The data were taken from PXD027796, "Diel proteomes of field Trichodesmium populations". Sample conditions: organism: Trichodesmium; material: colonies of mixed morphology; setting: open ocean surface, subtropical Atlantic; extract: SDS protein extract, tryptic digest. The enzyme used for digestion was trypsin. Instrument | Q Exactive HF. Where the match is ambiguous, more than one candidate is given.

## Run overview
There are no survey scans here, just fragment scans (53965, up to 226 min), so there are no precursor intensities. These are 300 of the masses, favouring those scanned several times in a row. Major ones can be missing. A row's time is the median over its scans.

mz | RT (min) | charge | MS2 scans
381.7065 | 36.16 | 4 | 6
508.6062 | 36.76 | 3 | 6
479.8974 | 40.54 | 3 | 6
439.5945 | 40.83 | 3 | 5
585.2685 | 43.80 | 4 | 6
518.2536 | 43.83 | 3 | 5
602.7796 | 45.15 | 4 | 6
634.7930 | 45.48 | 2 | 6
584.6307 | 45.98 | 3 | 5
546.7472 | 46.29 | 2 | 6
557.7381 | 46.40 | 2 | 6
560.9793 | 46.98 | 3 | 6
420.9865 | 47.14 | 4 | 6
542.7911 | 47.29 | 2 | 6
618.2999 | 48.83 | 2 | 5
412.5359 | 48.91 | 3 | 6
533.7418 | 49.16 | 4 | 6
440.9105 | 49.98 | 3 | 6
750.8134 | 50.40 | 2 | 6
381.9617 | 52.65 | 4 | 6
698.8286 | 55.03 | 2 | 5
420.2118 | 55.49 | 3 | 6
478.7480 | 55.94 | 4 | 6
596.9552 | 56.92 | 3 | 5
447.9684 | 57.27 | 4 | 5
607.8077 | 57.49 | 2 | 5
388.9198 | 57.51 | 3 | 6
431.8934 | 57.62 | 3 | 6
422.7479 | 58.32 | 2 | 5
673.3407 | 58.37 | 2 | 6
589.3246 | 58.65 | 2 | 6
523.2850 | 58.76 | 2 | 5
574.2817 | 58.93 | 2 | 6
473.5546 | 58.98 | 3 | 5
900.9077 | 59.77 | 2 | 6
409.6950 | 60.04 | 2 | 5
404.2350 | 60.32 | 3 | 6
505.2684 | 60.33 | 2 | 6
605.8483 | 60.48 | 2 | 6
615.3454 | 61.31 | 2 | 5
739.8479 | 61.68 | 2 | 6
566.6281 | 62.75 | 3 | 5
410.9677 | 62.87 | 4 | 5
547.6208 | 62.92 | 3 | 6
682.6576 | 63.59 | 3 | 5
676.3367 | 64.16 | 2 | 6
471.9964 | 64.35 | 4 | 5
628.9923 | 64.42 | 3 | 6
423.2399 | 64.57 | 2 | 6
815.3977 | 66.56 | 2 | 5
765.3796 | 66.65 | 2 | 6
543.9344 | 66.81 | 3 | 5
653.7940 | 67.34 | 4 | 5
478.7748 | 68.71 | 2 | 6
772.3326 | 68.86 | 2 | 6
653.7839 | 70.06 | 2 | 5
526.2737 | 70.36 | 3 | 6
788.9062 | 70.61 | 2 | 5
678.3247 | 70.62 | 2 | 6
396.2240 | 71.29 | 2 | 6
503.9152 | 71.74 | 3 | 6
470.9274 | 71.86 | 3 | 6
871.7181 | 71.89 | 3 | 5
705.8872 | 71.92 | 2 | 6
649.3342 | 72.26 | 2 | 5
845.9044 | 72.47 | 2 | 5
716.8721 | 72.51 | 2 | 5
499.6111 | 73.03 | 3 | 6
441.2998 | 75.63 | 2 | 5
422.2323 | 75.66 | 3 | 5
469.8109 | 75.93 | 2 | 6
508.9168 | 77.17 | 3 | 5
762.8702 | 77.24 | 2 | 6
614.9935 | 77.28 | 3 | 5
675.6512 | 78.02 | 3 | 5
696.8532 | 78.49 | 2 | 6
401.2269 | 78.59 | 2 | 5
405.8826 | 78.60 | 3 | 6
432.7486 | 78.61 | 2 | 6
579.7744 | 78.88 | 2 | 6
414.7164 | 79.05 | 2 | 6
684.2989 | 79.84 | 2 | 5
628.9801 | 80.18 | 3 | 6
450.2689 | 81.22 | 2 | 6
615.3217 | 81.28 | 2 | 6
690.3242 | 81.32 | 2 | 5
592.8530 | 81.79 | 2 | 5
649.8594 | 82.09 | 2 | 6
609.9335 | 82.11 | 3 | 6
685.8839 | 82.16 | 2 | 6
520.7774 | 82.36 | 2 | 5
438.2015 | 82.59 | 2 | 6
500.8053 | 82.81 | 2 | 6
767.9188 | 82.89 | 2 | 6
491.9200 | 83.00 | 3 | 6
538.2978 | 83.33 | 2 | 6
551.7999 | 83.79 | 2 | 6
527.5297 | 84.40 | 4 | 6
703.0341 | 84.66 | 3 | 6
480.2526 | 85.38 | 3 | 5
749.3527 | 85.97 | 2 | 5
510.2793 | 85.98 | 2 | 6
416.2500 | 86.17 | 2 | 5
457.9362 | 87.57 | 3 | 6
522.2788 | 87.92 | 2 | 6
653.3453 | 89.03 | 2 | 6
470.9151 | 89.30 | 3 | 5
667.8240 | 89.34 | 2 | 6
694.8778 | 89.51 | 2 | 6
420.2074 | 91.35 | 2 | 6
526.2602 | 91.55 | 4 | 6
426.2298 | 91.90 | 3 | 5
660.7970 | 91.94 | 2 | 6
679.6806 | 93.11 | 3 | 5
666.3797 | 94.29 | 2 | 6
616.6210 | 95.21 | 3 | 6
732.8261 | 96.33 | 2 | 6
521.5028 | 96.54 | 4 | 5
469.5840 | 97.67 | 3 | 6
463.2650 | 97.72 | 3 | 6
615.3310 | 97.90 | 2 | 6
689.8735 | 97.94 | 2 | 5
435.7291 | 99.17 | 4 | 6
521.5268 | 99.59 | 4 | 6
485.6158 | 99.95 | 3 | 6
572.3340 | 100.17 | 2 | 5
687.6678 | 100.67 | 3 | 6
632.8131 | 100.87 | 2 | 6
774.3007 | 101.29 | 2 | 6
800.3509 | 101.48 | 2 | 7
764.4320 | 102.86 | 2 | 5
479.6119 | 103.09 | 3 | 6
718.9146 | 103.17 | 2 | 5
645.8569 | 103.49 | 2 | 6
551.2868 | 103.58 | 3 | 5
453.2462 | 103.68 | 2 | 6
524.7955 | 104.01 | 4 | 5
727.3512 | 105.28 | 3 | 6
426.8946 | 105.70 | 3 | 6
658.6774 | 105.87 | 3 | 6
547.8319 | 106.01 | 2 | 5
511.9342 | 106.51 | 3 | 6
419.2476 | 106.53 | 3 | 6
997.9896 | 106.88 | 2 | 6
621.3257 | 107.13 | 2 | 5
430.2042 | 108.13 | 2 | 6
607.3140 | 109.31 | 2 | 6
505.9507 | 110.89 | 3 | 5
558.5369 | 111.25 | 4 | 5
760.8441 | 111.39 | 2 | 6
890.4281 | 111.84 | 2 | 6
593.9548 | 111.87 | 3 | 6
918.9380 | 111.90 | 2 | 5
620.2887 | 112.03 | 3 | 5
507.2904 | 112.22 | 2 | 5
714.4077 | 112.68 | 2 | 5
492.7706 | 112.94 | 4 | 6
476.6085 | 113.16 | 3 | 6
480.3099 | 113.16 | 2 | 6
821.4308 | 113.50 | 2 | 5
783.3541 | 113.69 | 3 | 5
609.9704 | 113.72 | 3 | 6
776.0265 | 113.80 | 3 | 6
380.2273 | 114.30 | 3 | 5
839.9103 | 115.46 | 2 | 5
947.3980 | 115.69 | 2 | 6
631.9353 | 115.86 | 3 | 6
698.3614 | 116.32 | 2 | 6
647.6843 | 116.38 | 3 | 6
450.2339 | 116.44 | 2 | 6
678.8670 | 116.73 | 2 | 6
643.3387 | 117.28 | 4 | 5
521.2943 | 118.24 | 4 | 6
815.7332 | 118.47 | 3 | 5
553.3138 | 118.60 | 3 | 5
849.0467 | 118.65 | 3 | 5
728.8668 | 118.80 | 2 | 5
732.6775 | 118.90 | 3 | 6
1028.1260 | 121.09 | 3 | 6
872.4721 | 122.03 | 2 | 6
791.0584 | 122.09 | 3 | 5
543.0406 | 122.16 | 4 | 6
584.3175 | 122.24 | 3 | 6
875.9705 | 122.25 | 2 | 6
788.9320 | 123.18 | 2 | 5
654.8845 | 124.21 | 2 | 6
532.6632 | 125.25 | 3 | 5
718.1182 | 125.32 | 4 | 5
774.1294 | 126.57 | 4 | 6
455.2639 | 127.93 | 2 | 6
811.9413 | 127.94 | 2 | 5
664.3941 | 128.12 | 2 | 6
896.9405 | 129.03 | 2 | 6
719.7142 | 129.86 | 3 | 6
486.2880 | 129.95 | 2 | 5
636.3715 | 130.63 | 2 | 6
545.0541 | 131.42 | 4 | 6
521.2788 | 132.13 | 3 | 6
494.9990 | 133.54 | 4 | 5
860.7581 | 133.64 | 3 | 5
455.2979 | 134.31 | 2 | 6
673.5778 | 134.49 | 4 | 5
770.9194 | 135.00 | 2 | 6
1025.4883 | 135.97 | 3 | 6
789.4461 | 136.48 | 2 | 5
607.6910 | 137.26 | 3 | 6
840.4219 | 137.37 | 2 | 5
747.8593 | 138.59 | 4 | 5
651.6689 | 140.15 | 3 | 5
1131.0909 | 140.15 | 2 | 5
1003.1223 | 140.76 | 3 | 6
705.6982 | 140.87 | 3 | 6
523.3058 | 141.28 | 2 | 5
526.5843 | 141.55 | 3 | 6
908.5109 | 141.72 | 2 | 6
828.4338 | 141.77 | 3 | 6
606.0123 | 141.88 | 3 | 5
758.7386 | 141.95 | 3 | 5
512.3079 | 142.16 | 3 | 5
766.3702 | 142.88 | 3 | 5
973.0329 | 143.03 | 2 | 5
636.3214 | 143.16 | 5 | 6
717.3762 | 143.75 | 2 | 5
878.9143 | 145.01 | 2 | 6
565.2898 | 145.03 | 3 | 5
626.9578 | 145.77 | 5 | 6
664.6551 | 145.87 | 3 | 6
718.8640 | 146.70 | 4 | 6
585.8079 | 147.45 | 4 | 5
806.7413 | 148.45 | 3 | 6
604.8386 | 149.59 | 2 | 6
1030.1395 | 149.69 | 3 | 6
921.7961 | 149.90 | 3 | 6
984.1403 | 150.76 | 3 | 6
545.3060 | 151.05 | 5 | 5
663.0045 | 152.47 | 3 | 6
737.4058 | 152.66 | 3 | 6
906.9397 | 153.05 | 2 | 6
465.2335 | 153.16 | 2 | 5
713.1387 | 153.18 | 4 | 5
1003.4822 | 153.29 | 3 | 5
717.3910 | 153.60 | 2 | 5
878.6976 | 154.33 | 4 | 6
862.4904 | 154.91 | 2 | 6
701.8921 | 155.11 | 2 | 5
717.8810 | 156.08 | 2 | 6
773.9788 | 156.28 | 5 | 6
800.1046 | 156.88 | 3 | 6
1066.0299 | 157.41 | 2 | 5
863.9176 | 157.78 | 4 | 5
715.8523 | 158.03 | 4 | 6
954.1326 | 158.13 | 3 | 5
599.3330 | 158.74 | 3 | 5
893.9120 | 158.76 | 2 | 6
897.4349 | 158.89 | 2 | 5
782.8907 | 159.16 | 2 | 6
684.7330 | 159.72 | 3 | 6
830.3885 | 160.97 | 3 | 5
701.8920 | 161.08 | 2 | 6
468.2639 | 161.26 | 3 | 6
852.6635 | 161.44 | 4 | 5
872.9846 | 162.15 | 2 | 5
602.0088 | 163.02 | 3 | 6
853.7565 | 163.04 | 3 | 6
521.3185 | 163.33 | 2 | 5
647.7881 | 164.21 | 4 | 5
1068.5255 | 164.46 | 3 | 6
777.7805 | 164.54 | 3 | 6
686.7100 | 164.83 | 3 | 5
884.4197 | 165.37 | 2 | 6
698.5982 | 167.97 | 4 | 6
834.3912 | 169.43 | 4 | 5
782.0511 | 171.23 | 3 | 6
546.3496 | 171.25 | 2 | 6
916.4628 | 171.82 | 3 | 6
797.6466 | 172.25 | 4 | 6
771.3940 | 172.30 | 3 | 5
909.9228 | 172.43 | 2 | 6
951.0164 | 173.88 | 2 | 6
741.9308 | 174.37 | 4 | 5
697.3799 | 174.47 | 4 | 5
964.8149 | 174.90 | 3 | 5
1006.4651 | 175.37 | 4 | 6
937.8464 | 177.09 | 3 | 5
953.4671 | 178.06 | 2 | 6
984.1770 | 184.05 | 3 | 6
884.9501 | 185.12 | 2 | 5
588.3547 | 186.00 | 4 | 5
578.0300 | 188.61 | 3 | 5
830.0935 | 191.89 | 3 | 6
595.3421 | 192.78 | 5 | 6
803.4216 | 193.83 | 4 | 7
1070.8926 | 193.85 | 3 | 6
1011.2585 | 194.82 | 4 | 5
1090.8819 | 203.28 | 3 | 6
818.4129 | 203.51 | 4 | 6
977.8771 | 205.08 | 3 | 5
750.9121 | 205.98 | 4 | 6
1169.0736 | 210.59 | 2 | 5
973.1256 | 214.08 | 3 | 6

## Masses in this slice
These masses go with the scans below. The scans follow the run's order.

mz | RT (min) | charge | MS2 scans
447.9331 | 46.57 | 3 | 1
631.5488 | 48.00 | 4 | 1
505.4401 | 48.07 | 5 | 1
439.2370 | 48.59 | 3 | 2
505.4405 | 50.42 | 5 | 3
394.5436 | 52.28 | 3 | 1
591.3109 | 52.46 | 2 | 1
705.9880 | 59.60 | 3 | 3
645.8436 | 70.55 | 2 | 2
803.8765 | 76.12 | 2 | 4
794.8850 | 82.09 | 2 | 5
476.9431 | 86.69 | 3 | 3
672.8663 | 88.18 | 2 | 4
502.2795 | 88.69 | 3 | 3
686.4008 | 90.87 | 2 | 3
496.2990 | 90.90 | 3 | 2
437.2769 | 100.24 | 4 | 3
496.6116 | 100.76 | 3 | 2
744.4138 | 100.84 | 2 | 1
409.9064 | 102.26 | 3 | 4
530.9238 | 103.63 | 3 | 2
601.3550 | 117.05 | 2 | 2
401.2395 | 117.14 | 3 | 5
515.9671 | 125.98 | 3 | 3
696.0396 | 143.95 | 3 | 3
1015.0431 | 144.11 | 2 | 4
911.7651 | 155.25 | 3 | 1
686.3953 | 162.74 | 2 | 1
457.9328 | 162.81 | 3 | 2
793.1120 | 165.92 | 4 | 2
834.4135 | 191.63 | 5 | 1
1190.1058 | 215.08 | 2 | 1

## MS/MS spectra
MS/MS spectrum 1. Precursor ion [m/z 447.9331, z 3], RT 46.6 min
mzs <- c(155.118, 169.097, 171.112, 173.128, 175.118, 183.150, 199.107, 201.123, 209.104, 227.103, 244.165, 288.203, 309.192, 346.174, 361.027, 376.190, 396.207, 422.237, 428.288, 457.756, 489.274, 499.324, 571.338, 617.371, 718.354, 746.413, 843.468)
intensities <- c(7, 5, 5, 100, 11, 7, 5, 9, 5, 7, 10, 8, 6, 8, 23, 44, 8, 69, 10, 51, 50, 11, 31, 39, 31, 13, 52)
Candidate: SLKVAPEKINSR 99%
Assigned peaks: 175.118 = y1 +R | 376.190 = y3 +NS | 489.274 = y4 +I | 617.371 = y5 +K | 309.192 = y5^2 | 746.413 = y6 +E | 843.468 = y7 +P | 422.237 = y7^2 | 457.756 = y8^2 +A | 571.338 = y10^2 +KV | 201.123 = b2 +SL | 428.288 = b4 +KV | 499.324 = b5 +A | 173.128 = a2 | 169.097 = int(AP) | 171.112 = int(VA) | 199.107 = int(PE-CO) | 227.103 = int(PE)

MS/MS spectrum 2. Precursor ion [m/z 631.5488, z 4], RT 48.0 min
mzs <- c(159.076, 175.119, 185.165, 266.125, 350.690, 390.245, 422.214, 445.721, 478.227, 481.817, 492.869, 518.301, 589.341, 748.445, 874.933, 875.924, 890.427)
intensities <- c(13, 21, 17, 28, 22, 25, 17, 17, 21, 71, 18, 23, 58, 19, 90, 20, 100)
Candidate: HQGVM(ox)VGMGQKDSYVGDEAQSKR 90%
Assigned peaks: 175.119 = y1 +R | 390.245 = y3 +SK | 518.301 = y4 +Q | 589.341 = y5 +A | 890.427 = y8 +GDE | 445.721 = y8^2 | 266.125 = b2 +HQ | 422.214 = b4 +GV | 350.690 = y6-H2O^2

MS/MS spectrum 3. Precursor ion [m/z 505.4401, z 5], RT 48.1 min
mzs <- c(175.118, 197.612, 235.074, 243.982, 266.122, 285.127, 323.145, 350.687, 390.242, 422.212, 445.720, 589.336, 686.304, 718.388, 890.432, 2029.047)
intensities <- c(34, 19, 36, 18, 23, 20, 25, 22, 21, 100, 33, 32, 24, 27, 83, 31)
The same neutral mass as scan 2, at another charge and at about the same time. Recurring here: scan 2's b2, b4, y1, y3, y5, y8 and y8^2.
Candidate: HQGVM(ox)VGMGQKDSYVGDEAQSKR 90%
Assigned peaks: 175.118 = y1 +R | 390.242 = y3 +SK | 589.336 = y5 +AQ | 718.388 = y6 +E | 890.432 = y8 +GD | 445.720 = y8^2 | 266.122 = b2 +HQ | 323.145 = b3 +G | 422.212 = b4 +V | 285.127 = b5^2 +M(ox) | 686.304 = b13^2 | 350.687 = y6-H2O^2

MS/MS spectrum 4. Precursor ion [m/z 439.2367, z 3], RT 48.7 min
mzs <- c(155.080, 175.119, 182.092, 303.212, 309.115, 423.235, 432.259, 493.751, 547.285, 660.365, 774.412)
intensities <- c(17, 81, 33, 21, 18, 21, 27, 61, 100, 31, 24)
Candidate: QAIQTNLDEKR 99%
Assigned peaks: 175.119 = y1 +R | 303.212 = y2 +K | 432.259 = y3 +E | 547.285 = y4 +D | 660.365 = y5 +L | 774.412 = y6 +N | 493.751 = y8-NH3^2 | 182.092 = b2-H2O | 423.235 = b4-H2O

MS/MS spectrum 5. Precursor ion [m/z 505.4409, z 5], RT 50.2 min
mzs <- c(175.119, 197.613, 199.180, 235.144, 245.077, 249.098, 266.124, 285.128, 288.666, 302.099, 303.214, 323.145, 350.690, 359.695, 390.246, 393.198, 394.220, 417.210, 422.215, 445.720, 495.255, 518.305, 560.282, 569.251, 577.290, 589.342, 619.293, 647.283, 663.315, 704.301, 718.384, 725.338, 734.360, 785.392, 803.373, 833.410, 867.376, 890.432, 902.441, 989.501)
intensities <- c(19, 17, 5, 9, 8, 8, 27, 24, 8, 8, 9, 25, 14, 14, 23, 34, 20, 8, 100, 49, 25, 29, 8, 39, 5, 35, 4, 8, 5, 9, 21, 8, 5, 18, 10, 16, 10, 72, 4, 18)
Same neutral mass as scan 2, at another charge, but 2 min later. Recurring here: that scan's b2, b4, y1, y3, y4, y5, y8 and y8^2.
Candidate: HQGVM(ox)VGMGQKDSYVGDEAQSKR 90%
Assigned peaks: 175.119 = y1 +R | 303.214 = y2 +K | 390.246 = y3 +S | 518.305 = y4 +Q | 589.342 = y5 +A | 718.384 = y6 +E | 359.695 = y6^2 | 833.410 = y7 +D | 417.210 = y7^2 | 890.432 = y8 +G | 445.720 = y8^2 | 989.501 = y9 +V | 495.255 = y9^2 | 619.293 = y17^3 | 266.124 = b2 +HQ | 323.145 = b3 +G | 422.215 = b4 +V | 569.251 = b5 +M(ox) | 285.128 = b5^2 | 725.338 = b7 +VG | 350.690 = y6-H2O^2 | 249.098 = b2-NH3 | 394.220 = a4 | 245.077 = int(DE) | 302.099 = int(GDE)

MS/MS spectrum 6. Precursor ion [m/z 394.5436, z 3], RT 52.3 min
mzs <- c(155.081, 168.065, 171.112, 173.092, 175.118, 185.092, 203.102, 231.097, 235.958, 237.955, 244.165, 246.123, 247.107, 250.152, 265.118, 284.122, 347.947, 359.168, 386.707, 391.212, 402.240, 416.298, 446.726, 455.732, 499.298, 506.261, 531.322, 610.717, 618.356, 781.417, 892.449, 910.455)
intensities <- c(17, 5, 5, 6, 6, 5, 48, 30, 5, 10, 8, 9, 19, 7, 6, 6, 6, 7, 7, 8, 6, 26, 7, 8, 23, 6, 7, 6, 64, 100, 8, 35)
Candidate: VATEYSDRLK 99%
Assigned peaks: 416.298 = y3 +RLK | 531.322 = y4 +D | 618.356 = y5 +S | 781.417 = y6 +Y | 391.212 = y6^2 | 910.455 = y7 +E | 455.732 = y7^2 | 506.261 = y8^2 +T | 171.112 = b2 +VA | 892.449 = y7-H2O | 446.726 = y7-H2O^2 | 244.165 = a3 | 155.081 = int(AT-H2O) | 173.092 = int(AT) | 203.102 = int(TE-CO) | 231.097 = int(TE) | 359.168 = int(SDR)

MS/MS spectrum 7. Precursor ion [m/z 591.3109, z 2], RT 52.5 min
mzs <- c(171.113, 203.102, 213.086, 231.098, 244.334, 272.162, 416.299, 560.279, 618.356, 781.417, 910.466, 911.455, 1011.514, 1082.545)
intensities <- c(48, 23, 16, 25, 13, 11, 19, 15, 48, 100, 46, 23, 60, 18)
The same neutral mass as scan 6, in a different charge state and at about the same time. The peaks in common include that scan's b2, y3, y5, y6 and y7.
Candidate: VATEYSDRLK 99%
Assigned peaks: 416.299 = y3 +RLK | 618.356 = y5 +SD | 781.417 = y6 +Y | 910.466 = y7 +E | 1011.514 = y8 +T | 1082.545 = y9 +A | 171.113 = b2 +VA | 272.162 = b3 +T | 203.102 = int(TE-CO) | 213.086 = int(TE-H2O) | 231.098 = int(TE)

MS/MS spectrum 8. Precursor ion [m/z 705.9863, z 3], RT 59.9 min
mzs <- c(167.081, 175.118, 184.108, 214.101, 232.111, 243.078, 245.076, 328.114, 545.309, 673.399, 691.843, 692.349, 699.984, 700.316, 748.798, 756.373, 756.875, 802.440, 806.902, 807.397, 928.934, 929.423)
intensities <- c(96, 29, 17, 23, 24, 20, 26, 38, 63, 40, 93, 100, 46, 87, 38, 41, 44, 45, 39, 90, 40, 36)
Candidate: unassigned

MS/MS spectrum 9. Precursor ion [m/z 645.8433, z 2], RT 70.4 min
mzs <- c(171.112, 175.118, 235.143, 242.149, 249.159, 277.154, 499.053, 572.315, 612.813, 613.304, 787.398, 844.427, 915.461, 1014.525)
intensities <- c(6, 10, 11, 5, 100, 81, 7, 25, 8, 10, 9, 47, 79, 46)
Candidate: LYVAGNTPNSVR 99%
Assigned peaks: 175.118 = y1 +R | 572.315 = y5 | 787.398 = y7 +NT | 844.427 = y8 +G | 915.461 = y9 +A | 1014.525 = y10 +V | 277.154 = b2 +LY | 249.159 = a2 | 171.112 = int(VA)

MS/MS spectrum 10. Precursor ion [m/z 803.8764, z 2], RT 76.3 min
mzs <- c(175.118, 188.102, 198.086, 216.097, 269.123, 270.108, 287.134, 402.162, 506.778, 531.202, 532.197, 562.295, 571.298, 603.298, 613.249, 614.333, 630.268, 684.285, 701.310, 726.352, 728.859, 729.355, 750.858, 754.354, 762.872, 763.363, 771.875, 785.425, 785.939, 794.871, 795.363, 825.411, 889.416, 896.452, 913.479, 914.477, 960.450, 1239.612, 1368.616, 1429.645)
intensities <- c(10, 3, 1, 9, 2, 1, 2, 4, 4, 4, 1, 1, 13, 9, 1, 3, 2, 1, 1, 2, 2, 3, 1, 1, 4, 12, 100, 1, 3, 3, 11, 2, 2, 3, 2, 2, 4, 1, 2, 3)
Candidate: NTADEVAVEAM(ox)RER 99%
Assigned peaks: 175.118 = y1 +R | 603.298 = y10^2 | 216.097 = b2 +NT | 287.134 = b3 +A | 402.162 = b4 +D | 531.202 = b5 +E | 630.268 = b6 +V | 701.310 = b7 +A | 614.333 = y5-CH4SO | 889.416 = y7-NH3 | 913.479 = y8-CH4SO | 960.450 = y8-NH3 | 571.298 = y10-CH4SO^2 | 198.086 = b2-H2O | 269.123 = b3-H2O | 270.108 = b3-NH3 | 613.249 = b6-NH3 | 684.285 = b7-NH3 | 188.102 = a2 | 771.875 = precursor-CH4SO^2 | 794.871 = precursor-H2O^2 | 795.363 = precursor-NH3^2 | 914.477 = y8-CH4SO isotope

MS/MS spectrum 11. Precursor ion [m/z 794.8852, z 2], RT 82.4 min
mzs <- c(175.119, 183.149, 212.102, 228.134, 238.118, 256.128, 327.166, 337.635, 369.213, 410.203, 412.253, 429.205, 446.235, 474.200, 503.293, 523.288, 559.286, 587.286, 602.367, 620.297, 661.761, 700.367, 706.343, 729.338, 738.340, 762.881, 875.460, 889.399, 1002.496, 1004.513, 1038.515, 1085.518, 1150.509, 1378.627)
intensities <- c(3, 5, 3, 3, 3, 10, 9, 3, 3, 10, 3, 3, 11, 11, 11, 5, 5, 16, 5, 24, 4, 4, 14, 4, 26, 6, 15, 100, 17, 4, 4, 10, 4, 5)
Candidate: no reliable match

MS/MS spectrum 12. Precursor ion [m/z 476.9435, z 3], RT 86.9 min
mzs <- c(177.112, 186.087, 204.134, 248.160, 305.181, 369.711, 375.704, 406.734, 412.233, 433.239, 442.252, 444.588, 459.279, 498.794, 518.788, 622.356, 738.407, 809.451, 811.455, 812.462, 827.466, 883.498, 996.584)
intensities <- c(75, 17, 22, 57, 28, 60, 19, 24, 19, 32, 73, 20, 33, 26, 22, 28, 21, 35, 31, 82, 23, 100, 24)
Candidate: (cam)-KLRLEDAINATK 15% / (cam)-KLRIEDALNATK 15% / K(cam)LRLEDAINATK 10%
Assigned peaks (best match): 248.160 = y2 +TK | 433.239 = y4 +NA | 622.356 = y11^2 | 812.462 = b6 | 406.734 = b6^2 | 883.498 = b7 +A | 442.252 = b7^2 | 996.584 = b8 +I | 498.794 = b8^2 | 186.087 = int(NA)

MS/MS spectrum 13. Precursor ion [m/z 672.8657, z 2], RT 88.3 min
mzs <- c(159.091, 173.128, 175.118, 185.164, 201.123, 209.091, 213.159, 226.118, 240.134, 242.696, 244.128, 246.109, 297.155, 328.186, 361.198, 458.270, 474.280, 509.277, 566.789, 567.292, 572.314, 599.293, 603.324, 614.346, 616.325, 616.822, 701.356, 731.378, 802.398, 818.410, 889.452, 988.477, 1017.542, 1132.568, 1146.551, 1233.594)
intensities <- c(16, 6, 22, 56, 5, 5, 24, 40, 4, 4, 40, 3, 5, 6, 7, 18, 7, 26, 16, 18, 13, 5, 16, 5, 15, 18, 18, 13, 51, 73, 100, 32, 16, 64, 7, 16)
Candidate: IVDKASQELWR 99%
Assigned peaks: 175.118 = y1 +R | 361.198 = y2 +W | 474.280 = y3 +L | 603.324 = y4 +E | 731.378 = y5 +Q | 818.410 = y6 +S | 889.452 = y7 +A | 1017.542 = y8 +K | 509.277 = y8^2 | 1132.568 = y9 +D | 566.789 = y9^2 | 616.325 = y10^2 +V | 213.159 = b2 +IV | 328.186 = b3 +D | 614.346 = b6 +KAS | 185.164 = a2 | 244.128 = int(DK) | 159.091 = immonium W | 567.292 = y9^2 isotope | 616.822 = y10^2 isotope

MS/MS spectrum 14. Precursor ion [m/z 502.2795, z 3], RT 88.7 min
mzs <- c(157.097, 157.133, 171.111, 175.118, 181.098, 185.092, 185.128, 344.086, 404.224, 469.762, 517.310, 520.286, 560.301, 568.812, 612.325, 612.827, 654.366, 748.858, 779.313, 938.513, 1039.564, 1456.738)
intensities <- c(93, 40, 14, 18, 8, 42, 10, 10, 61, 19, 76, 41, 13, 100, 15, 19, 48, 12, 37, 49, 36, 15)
Candidate: LAPSPTGNLHIGTAR 50% / IAPSPTGNLHIGTAR 50%
I/L variants: identical fragment masses.
Assigned peaks (best match): 175.118 = y1 +R | 404.224 = y4 +GTA | 517.310 = y5 +I | 654.366 = y6 +H | 938.513 = y9 +GNL | 469.762 = y9^2 | 1039.564 = y10 +T | 520.286 = y10^2 | 568.812 = y11^2 +P | 612.325 = y12^2 +S | 185.128 = b2 +LA | 560.301 = y11-NH3^2 | 157.133 = a2 | 157.097 = int(PS-CO) | 171.111 = int(IG) | 185.092 = int(PS) | 612.827 = y12^2 isotope

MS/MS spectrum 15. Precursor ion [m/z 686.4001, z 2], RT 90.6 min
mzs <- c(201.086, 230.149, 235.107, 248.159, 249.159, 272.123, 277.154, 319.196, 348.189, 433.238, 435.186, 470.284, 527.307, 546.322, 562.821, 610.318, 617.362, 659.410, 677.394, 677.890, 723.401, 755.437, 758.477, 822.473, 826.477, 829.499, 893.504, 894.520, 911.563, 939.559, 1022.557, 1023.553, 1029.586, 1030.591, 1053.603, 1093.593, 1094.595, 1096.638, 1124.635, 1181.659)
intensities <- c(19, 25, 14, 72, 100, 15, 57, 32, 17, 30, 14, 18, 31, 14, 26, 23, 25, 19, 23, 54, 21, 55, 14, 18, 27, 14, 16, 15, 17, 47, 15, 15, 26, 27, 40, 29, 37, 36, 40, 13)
Candidate: KLRLEDAINATK 35% / KLRIEDALNATK 35% / KLRLEDALNATK 15%
I/L variants: identical fragment masses.
Assigned peaks (best match): 248.159 = y2 +TK | 319.196 = y3 +A | 433.238 = y4 +N | 546.322 = y5 +I | 617.362 = y6 +A | 755.437 = b6 | 826.477 = b7 +A | 939.559 = b8 +I | 470.284 = b8^2 | 1053.603 = b9 +N | 527.307 = b9^2 | 1124.635 = b10 +A | 562.821 = b10^2 | 230.149 = y2-H2O | 911.563 = a8 | 1096.638 = a10 | 677.394 = precursor-H2O^2 | 677.890 = precursor-NH3^2
Likely co-fragmented peptide: IYAEAVLSM(ox)TKK (2+), giving 277.154 = b2 | 348.189 = b3 | 610.318 = y5 | 723.401 = y6 | 822.473 = y7 | 893.504 = y8 | 1022.557 = y9 | 1093.593 = y10

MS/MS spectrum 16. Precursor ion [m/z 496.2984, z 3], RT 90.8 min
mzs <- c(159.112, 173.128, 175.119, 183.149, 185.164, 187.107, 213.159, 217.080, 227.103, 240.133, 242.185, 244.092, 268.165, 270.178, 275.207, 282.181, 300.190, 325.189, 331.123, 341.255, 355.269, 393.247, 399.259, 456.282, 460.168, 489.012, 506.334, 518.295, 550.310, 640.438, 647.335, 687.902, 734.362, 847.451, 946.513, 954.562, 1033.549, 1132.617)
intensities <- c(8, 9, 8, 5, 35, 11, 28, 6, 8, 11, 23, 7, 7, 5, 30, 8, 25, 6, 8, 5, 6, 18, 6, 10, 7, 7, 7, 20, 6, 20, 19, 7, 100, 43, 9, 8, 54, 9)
Candidate: VK(me)IATLLSENEKK 90%
Assigned peaks: 275.207 = y2 +KK | 518.295 = y4 +NE | 647.335 = y5 +E | 734.362 = y6 +S | 847.451 = y7 +L | 1132.617 = y10 +ATL | 242.185 = b2 +VK(me) | 355.269 = b3 +I | 640.438 = b6 +ATL | 217.080 = int(SE) | 244.092 = int(EN) | 331.123 = int(SEN) | 399.259 = int(IATL) | 460.168 = int(SENE)

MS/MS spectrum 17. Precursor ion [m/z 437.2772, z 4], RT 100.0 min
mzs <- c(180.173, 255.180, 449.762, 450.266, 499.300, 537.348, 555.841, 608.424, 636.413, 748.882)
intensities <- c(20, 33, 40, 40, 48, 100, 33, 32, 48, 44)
Candidate: GLRPIVIVNKIDRPR 90%
Assigned peaks: 449.762 = y7^2 | 499.300 = y8^2 +V | 555.841 = y9^2 +I | 537.348 = b5 | 636.413 = b6 +V | 608.424 = a6 | 450.266 = y7^2 isotope

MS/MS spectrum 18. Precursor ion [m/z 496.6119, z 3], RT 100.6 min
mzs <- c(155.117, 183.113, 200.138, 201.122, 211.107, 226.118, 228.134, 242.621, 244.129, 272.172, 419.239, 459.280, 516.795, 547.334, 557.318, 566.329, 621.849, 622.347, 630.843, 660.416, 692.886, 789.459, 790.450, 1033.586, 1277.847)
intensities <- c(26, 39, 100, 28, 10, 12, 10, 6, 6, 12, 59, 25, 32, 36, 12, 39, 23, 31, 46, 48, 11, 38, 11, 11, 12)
Candidate: NLEVDKEIKPRF 99%
Assigned peaks: 419.239 = y3 +PRF | 547.334 = y4 +K | 660.416 = y5 +I | 789.459 = y6 +E | 459.280 = y7^2 +K | 516.795 = y8^2 +D | 566.329 = y9^2 +V | 630.843 = y10^2 +E | 228.134 = b2 +NL | 557.318 = y9-H2O^2 | 621.849 = y10-H2O^2 | 211.107 = b2-NH3 | 200.138 = a2 | 244.129 = int(DK) | 622.347 = y10-H2O^2 isotope

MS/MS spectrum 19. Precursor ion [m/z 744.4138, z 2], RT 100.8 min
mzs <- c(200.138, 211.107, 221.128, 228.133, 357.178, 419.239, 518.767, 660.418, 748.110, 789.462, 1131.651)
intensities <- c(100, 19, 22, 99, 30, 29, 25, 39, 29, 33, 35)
Same neutral mass as scan 18, at another charge and at about the same time. The peaks in common include scan 18's b2, y3, y5 and y6.
Candidate: NLEVDKEIKPRF 90%
Assigned peaks: 419.239 = y3 +PRF | 660.418 = y5 +IK | 789.462 = y6 +E | 1131.651 = y9 +VDK | 228.133 = b2 +NL | 357.178 = b3 +E | 211.107 = b2-NH3 | 200.138 = a2

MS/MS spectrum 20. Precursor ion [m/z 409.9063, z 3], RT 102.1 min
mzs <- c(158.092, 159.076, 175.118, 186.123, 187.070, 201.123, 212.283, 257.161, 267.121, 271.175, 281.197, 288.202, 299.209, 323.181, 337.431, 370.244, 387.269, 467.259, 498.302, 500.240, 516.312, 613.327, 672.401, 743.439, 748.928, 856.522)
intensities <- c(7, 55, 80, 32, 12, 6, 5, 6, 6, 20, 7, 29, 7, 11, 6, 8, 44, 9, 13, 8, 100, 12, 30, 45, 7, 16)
Candidate: DAGKIAGVEVLR 99%
Assigned peaks: 175.118 = y1 +R | 288.202 = y2 +L | 387.269 = y3 +V | 516.312 = y4 +E | 672.401 = y6 +GV | 743.439 = y7 +A | 856.522 = y8 +I | 187.070 = b2 +DA | 613.327 = b7 | 158.092 = y1-NH3 | 271.175 = y2-NH3 | 370.244 = y3-NH3 | 498.302 = y4-H2O | 467.259 = b5-H2O | 159.076 = a2 | 186.123 = int(GK) | 257.161 = int(AGK) | 299.209 = int(GKI)

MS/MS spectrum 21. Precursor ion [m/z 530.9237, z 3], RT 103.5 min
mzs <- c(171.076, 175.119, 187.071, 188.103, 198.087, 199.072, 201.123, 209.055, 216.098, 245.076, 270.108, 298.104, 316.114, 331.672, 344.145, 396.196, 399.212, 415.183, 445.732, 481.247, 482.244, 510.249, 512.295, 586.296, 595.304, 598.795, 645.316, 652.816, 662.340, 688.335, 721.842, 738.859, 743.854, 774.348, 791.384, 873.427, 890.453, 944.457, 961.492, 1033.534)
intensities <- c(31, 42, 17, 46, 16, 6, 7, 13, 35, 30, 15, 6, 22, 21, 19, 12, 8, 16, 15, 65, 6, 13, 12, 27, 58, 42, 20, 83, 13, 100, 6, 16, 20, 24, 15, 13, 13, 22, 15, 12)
Against scan 10, this peptide measures about 15.99 Da lighter. The peaks in common include scan 10's b2 and y1. Shifted by that mass, divided by the ion's charge: that scan's y10^2 to 595.304.
Candidate: NTADEVAVEAMRER 99%
Assigned peaks: 175.119 = y1 +R | 662.340 = y5 | 331.672 = y5^2 | 791.384 = y6 +E | 396.196 = y6^2 | 890.453 = y7 +V | 445.732 = y7^2 | 961.492 = y8 +A | 481.247 = y8^2 | 595.304 = y10^2 +EV | 652.816 = y11^2 +D | 688.335 = y12^2 +A | 738.859 = y13^2 +T | 216.098 = b2 +NT | 645.316 = y5-NH3 | 873.427 = y7-NH3 | 944.457 = y8-NH3 | 586.296 = y10-H2O^2 | 198.087 = b2-H2O | 199.072 = b2-NH3 | 270.108 = b3-NH3 | 188.103 = a2 | 187.071 = int(AD) | 245.076 = int(DE) | 298.104 = int(ADE-H2O) | 316.114 = int(ADE) | 344.145 = int(DEV) | 415.183 = int(ADEV)

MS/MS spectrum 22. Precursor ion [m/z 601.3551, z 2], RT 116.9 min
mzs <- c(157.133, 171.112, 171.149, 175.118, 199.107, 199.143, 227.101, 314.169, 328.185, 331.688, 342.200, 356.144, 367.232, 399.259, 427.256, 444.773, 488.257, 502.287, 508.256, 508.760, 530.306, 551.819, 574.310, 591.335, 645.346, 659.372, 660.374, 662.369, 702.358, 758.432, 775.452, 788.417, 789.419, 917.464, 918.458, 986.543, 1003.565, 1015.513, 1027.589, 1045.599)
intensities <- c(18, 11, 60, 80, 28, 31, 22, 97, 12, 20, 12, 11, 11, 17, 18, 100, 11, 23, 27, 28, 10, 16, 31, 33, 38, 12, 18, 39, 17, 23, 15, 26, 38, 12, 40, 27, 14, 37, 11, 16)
Candidate: VVDLLAPYRR 99%
Assigned peaks: 175.118 = y1 +R | 591.335 = y4 +PYR | 662.369 = y5 +A | 331.688 = y5^2 | 775.452 = y6 +L | 444.773 = y7^2 +L | 1003.565 = y8 +D | 502.287 = y8^2 | 551.819 = y9^2 +V | 199.143 = b2 +VV | 314.169 = b3 +D | 427.256 = b4 +L | 1027.589 = b9 | 574.310 = y4-NH3 | 645.346 = y5-NH3 | 758.432 = y6-NH3 | 986.543 = y8-NH3 | 171.149 = a2 | 399.259 = a4 | 328.185 = int(VDL) | 342.200 = int(DLL) | 488.257 = int(APYR)

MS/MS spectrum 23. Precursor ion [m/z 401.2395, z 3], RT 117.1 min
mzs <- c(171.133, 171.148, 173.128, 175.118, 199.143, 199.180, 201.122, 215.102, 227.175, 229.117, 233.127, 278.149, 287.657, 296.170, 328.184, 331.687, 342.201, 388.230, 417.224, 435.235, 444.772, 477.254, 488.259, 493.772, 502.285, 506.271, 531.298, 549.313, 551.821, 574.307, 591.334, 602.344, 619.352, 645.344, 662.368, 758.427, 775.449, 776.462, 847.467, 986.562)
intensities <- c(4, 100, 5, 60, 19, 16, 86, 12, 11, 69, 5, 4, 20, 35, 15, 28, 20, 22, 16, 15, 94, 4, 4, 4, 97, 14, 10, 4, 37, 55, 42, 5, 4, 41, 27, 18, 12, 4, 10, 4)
The same neutral mass as scan 22, at another charge and at about the same time. Recurring here: that scan's y1, y4, y5, y5^2, y6, y7^2, y8^2 and y9^2.
Candidate: VVDLLAPYRR 99%
Assigned peaks: 175.118 = y1 +R | 591.334 = y4 +PYR | 296.170 = y4^2 | 662.368 = y5 +A | 331.687 = y5^2 | 775.449 = y6 +L | 388.230 = y6^2 | 444.772 = y7^2 +L | 502.285 = y8^2 +D | 551.821 = y9^2 +V | 199.143 = b2 +VV | 477.254 = y3-NH3 | 574.307 = y4-NH3 | 287.657 = y4-NH3^2 | 645.344 = y5-NH3 | 758.427 = y6-NH3 | 493.772 = y8-NH3^2 | 171.148 = a2 | 199.180 = int(LL-CO) | 201.122 = int(DL-CO) | 215.102 = int(VD) | 227.175 = int(LL) | 229.117 = int(DL) | 328.184 = int(VDL) | 342.201 = int(DLL) | 417.224 = int(PYR) | 488.259 = int(APYR)

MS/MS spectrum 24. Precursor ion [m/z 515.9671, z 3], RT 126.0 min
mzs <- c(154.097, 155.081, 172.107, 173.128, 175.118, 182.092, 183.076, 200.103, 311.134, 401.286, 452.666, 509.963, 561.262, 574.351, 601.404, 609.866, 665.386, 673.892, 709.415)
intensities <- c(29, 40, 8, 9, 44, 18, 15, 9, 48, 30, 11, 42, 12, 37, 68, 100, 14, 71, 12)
Candidate: QAQAYRQVSLLLR 99%
Assigned peaks: 175.118 = y1 +R | 401.286 = y3 +LL | 601.404 = y5 +SL | 574.351 = y9^2 | 609.866 = y10^2 +A | 673.892 = y11^2 +Q | 709.415 = y12^2 +A | 200.103 = b2 +QA | 665.386 = y11-NH3^2 | 182.092 = b2-H2O | 183.076 = b2-NH3 | 311.134 = b3-NH3 | 172.107 = a2 | 509.963 = precursor-H2O^3

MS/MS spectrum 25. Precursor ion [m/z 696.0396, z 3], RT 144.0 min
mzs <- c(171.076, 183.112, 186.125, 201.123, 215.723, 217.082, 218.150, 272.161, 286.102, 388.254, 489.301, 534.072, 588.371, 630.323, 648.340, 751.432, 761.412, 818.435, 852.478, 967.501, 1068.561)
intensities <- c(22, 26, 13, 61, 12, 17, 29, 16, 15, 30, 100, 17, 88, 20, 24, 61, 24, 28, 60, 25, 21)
Candidate: (cam)-EVYKALGISTDTYVTGLAK 55% / EVYK(cam)ALGISTDTYVTGLAK 10%
Localization is not certain.
Assigned peaks (best match): 218.150 = y2 +AK | 388.254 = y4 +GL | 489.301 = y5 +T | 588.371 = y6 +V | 751.432 = y7 +Y | 852.478 = y8 +T | 967.501 = y9 +D | 1068.561 = y10 +T | 648.340 = b5 | 761.412 = b6 +L | 818.435 = b7 +G | 201.123 = y2-NH3 | 630.323 = b5-H2O | 217.082 = int(TD) | 272.161 = int(TGL)

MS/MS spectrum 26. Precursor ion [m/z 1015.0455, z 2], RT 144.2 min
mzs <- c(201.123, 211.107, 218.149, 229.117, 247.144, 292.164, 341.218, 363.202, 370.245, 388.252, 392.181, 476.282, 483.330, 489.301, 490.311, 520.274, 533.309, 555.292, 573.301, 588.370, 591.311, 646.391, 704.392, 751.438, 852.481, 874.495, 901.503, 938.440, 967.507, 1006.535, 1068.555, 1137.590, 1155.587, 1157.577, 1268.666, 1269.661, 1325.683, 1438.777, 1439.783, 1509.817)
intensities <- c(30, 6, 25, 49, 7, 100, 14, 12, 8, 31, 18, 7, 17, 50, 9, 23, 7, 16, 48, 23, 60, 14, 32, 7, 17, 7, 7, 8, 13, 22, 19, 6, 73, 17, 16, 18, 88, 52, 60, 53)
Candidate: EVYKALGISTDTYVTGLAK 99%
Assigned peaks: 218.149 = y2 +AK | 388.252 = y4 +GL | 489.301 = y5 +T | 588.370 = y6 +V | 751.438 = y7 +Y | 852.481 = y8 +T | 967.507 = y9 +D | 1068.555 = y10 +T | 1155.587 = y11 +S | 1268.666 = y12 +I | 1325.683 = y13 +G | 1438.777 = y14 +L | 1509.817 = y15 +A | 229.117 = b2 +EV | 392.181 = b3 +Y | 520.274 = b4 +K | 591.311 = b5 +A | 704.392 = b6 +L | 874.495 = b8 +GI | 370.245 = y4-H2O | 211.107 = b2-H2O | 573.301 = b5-H2O | 201.123 = a2 | 1006.535 = precursor-NH3^2 | 292.164 = int(YK) | 363.202 = int(YKA) | 476.282 = int(YKAL) | 1269.661 = y12 isotope | 1439.783 = y14 isotope

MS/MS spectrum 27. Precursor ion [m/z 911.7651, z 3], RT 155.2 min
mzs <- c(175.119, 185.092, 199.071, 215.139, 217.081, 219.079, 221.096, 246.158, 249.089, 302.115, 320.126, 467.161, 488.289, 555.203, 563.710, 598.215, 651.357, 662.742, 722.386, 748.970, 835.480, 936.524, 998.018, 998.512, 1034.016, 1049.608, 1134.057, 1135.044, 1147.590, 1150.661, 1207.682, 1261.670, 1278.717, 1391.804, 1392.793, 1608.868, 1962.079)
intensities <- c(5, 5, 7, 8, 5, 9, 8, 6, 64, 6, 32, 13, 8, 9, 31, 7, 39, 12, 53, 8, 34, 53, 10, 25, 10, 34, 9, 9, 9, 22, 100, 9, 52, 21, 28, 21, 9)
Candidate: M(ox)TAM(ox)SNASDNASELAGTLTLAYNKAR 99%
Assigned peaks: 175.119 = y1 +R | 246.158 = y2 +A | 488.289 = y4 +NK | 651.357 = y5 +Y | 722.386 = y6 +A | 835.480 = y7 +L | 936.524 = y8 +T | 1049.608 = y9 +L | 1150.661 = y10 +T | 1207.682 = y11 +G | 1278.717 = y12 +A | 1391.804 = y13 +L | 998.018 = y19^2 | 1134.057 = y22^2 +SNA | 249.089 = b2 +M(ox)T | 320.126 = b3 +A | 467.161 = b4 +M(ox) | 1261.670 = y12-NH3 | 185.092 = b2-CH4SO | 302.115 = b3-H2O | 221.096 = a2 | 199.071 = int(SE-H2O) | 215.139 = int(TL) | 217.081 = int(SE) | 219.079 = int(AM(ox))

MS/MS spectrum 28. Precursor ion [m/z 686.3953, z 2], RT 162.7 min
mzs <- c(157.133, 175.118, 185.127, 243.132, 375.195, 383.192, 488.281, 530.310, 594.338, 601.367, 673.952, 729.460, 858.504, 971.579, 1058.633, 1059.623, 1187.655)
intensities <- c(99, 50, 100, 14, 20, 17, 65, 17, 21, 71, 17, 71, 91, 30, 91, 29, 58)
Candidate: ALESLEKLLAER 99%
Assigned peaks: 175.118 = y1 +R | 375.195 = y3 +AE | 488.281 = y4 +L | 601.367 = y5 +L | 729.460 = y6 +K | 858.504 = y7 +E | 971.579 = y8 +L | 1058.633 = y9 +S | 1187.655 = y10 +E | 594.338 = y10^2 | 185.127 = b2 +AL | 383.192 = b4-H2O | 157.133 = a2 | 243.132 = int(LE)

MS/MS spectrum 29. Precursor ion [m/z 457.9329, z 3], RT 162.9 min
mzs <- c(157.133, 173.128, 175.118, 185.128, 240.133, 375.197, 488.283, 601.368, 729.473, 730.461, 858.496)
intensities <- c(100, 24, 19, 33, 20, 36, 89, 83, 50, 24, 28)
Same neutral mass as scan 28, at another charge and at about the same time. The peaks in common include scan 28's b2, y1, y3, y4, y5 and y7.
Candidate: ALESLEKLLAER 99%
Assigned peaks: 175.118 = y1 +R | 375.197 = y3 +AE | 488.283 = y4 +L | 601.368 = y5 +L | 858.496 = y7 +EK | 185.128 = b2 +AL | 157.133 = a2

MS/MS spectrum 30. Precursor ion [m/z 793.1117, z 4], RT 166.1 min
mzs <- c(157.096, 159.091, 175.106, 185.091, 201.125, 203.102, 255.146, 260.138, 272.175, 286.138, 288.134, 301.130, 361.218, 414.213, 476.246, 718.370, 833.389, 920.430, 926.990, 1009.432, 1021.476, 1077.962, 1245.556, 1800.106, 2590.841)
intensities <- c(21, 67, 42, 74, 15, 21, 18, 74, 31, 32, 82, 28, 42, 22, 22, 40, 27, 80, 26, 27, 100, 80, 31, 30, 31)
Candidate: TTTWIWNLHADAHDFDSHTSDLEDVSR 90%
Assigned peaks: 361.218 = y3 +VSR | 476.246 = y4 +D | 718.370 = y6 +LE | 833.389 = y7 +D | 920.430 = y8 +S | 1021.476 = y9 +T | 1245.556 = y11 +SH | 203.102 = b2 +TT | 185.091 = b2-H2O | 286.138 = b3-H2O | 175.106 = a2 | 260.138 = int(TW-CO) | 288.134 = int(TW) | 301.130 = int(WN) | 414.213 = int(IWN) | 159.091 = immonium W

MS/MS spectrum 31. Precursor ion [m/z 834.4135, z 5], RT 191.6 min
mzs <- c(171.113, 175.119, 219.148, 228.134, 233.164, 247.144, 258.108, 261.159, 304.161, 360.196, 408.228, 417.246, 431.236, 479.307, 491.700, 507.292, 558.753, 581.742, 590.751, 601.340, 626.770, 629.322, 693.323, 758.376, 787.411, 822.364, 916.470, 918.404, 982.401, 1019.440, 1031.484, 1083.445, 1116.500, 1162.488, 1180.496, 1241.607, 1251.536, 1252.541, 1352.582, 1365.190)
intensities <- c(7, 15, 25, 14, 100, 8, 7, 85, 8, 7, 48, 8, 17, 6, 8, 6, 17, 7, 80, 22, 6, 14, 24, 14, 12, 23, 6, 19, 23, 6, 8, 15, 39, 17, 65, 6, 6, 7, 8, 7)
Candidate: no reliable match

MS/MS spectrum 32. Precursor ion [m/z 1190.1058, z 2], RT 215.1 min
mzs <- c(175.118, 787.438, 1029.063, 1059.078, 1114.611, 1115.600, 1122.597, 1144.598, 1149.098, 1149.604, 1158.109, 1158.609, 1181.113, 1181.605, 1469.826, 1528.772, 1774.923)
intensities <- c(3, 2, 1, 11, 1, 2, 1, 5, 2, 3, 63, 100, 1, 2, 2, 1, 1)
Candidate: M(ox)DNVIGLEIIEVVEQAAIASAR and a sodium ion in place of a proton (+21.982 Da), position not fixed by the fragments 40%
Assigned peaks: 175.118 = y1 +R | 787.438 = y8 | 1114.611 = y11 +VVE | 1469.826 = y14 +IIE | 1059.078 = y20^2 | 1528.772 = b14-CH4SO | 1158.109 = precursor-CH4SO^2 | 1181.113 = precursor-H2O^2 | 1181.605 = precursor-NH3^2 | 1158.609 = precursor-CH4SO^2 isotope

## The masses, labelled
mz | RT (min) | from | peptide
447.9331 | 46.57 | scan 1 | SLKVAPEKINSR
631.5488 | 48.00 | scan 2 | HQGVM(ox)VGMGQKDSYVGDEAQSKR
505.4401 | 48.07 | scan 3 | HQGVM(ox)VGMGQKDSYVGDEAQSKR
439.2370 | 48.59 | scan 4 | QAIQTNLDEKR
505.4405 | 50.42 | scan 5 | HQGVM(ox)VGMGQKDSYVGDEAQSKR
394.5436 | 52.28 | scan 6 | VATEYSDRLK
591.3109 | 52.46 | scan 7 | VATEYSDRLK
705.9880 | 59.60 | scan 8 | unassigned
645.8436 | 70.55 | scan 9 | LYVAGNTPNSVR
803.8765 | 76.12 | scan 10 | NTADEVAVEAM(ox)RER
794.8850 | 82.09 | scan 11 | unassigned
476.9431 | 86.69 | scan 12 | (cam)-KLRLEDAINATK (only a guess)
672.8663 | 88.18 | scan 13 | IVDKASQELWR
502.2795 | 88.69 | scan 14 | LAPSPTGNLHIGTAR (I or L uncertain)
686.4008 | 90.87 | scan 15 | KLRLEDAINATK (I or L uncertain)
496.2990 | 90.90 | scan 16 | VK(me)IATLLSENEKK
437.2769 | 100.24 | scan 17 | GLRPIVIVNKIDRPR
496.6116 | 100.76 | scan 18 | NLEVDKEIKPRF
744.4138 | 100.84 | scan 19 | NLEVDKEIKPRF
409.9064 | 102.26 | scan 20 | DAGKIAGVEVLR
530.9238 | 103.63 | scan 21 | NTADEVAVEAMRER
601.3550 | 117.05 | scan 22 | VVDLLAPYRR
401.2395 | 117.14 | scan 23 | VVDLLAPYRR
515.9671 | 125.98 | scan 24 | QAQAYRQVSLLLR
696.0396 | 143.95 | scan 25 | (cam)-EVYKALGISTDTYVTGLAK (uncertain)
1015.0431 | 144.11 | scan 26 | EVYKALGISTDTYVTGLAK
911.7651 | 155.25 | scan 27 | M(ox)TAM(ox)SNASDNASELAGTLTLAYNKAR
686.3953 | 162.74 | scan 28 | ALESLEKLLAER
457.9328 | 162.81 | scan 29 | ALESLEKLLAER
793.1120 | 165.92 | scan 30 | TTTWIWNLHADAHDFDSHTSDLEDVSR
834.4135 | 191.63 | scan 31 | unassigned
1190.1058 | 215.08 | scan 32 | M(ox)DNVIGLEIIEVVEQAAIASAR with a sodium ion in place of a proton (+21.982 Da) (unlocalised) (only a guess)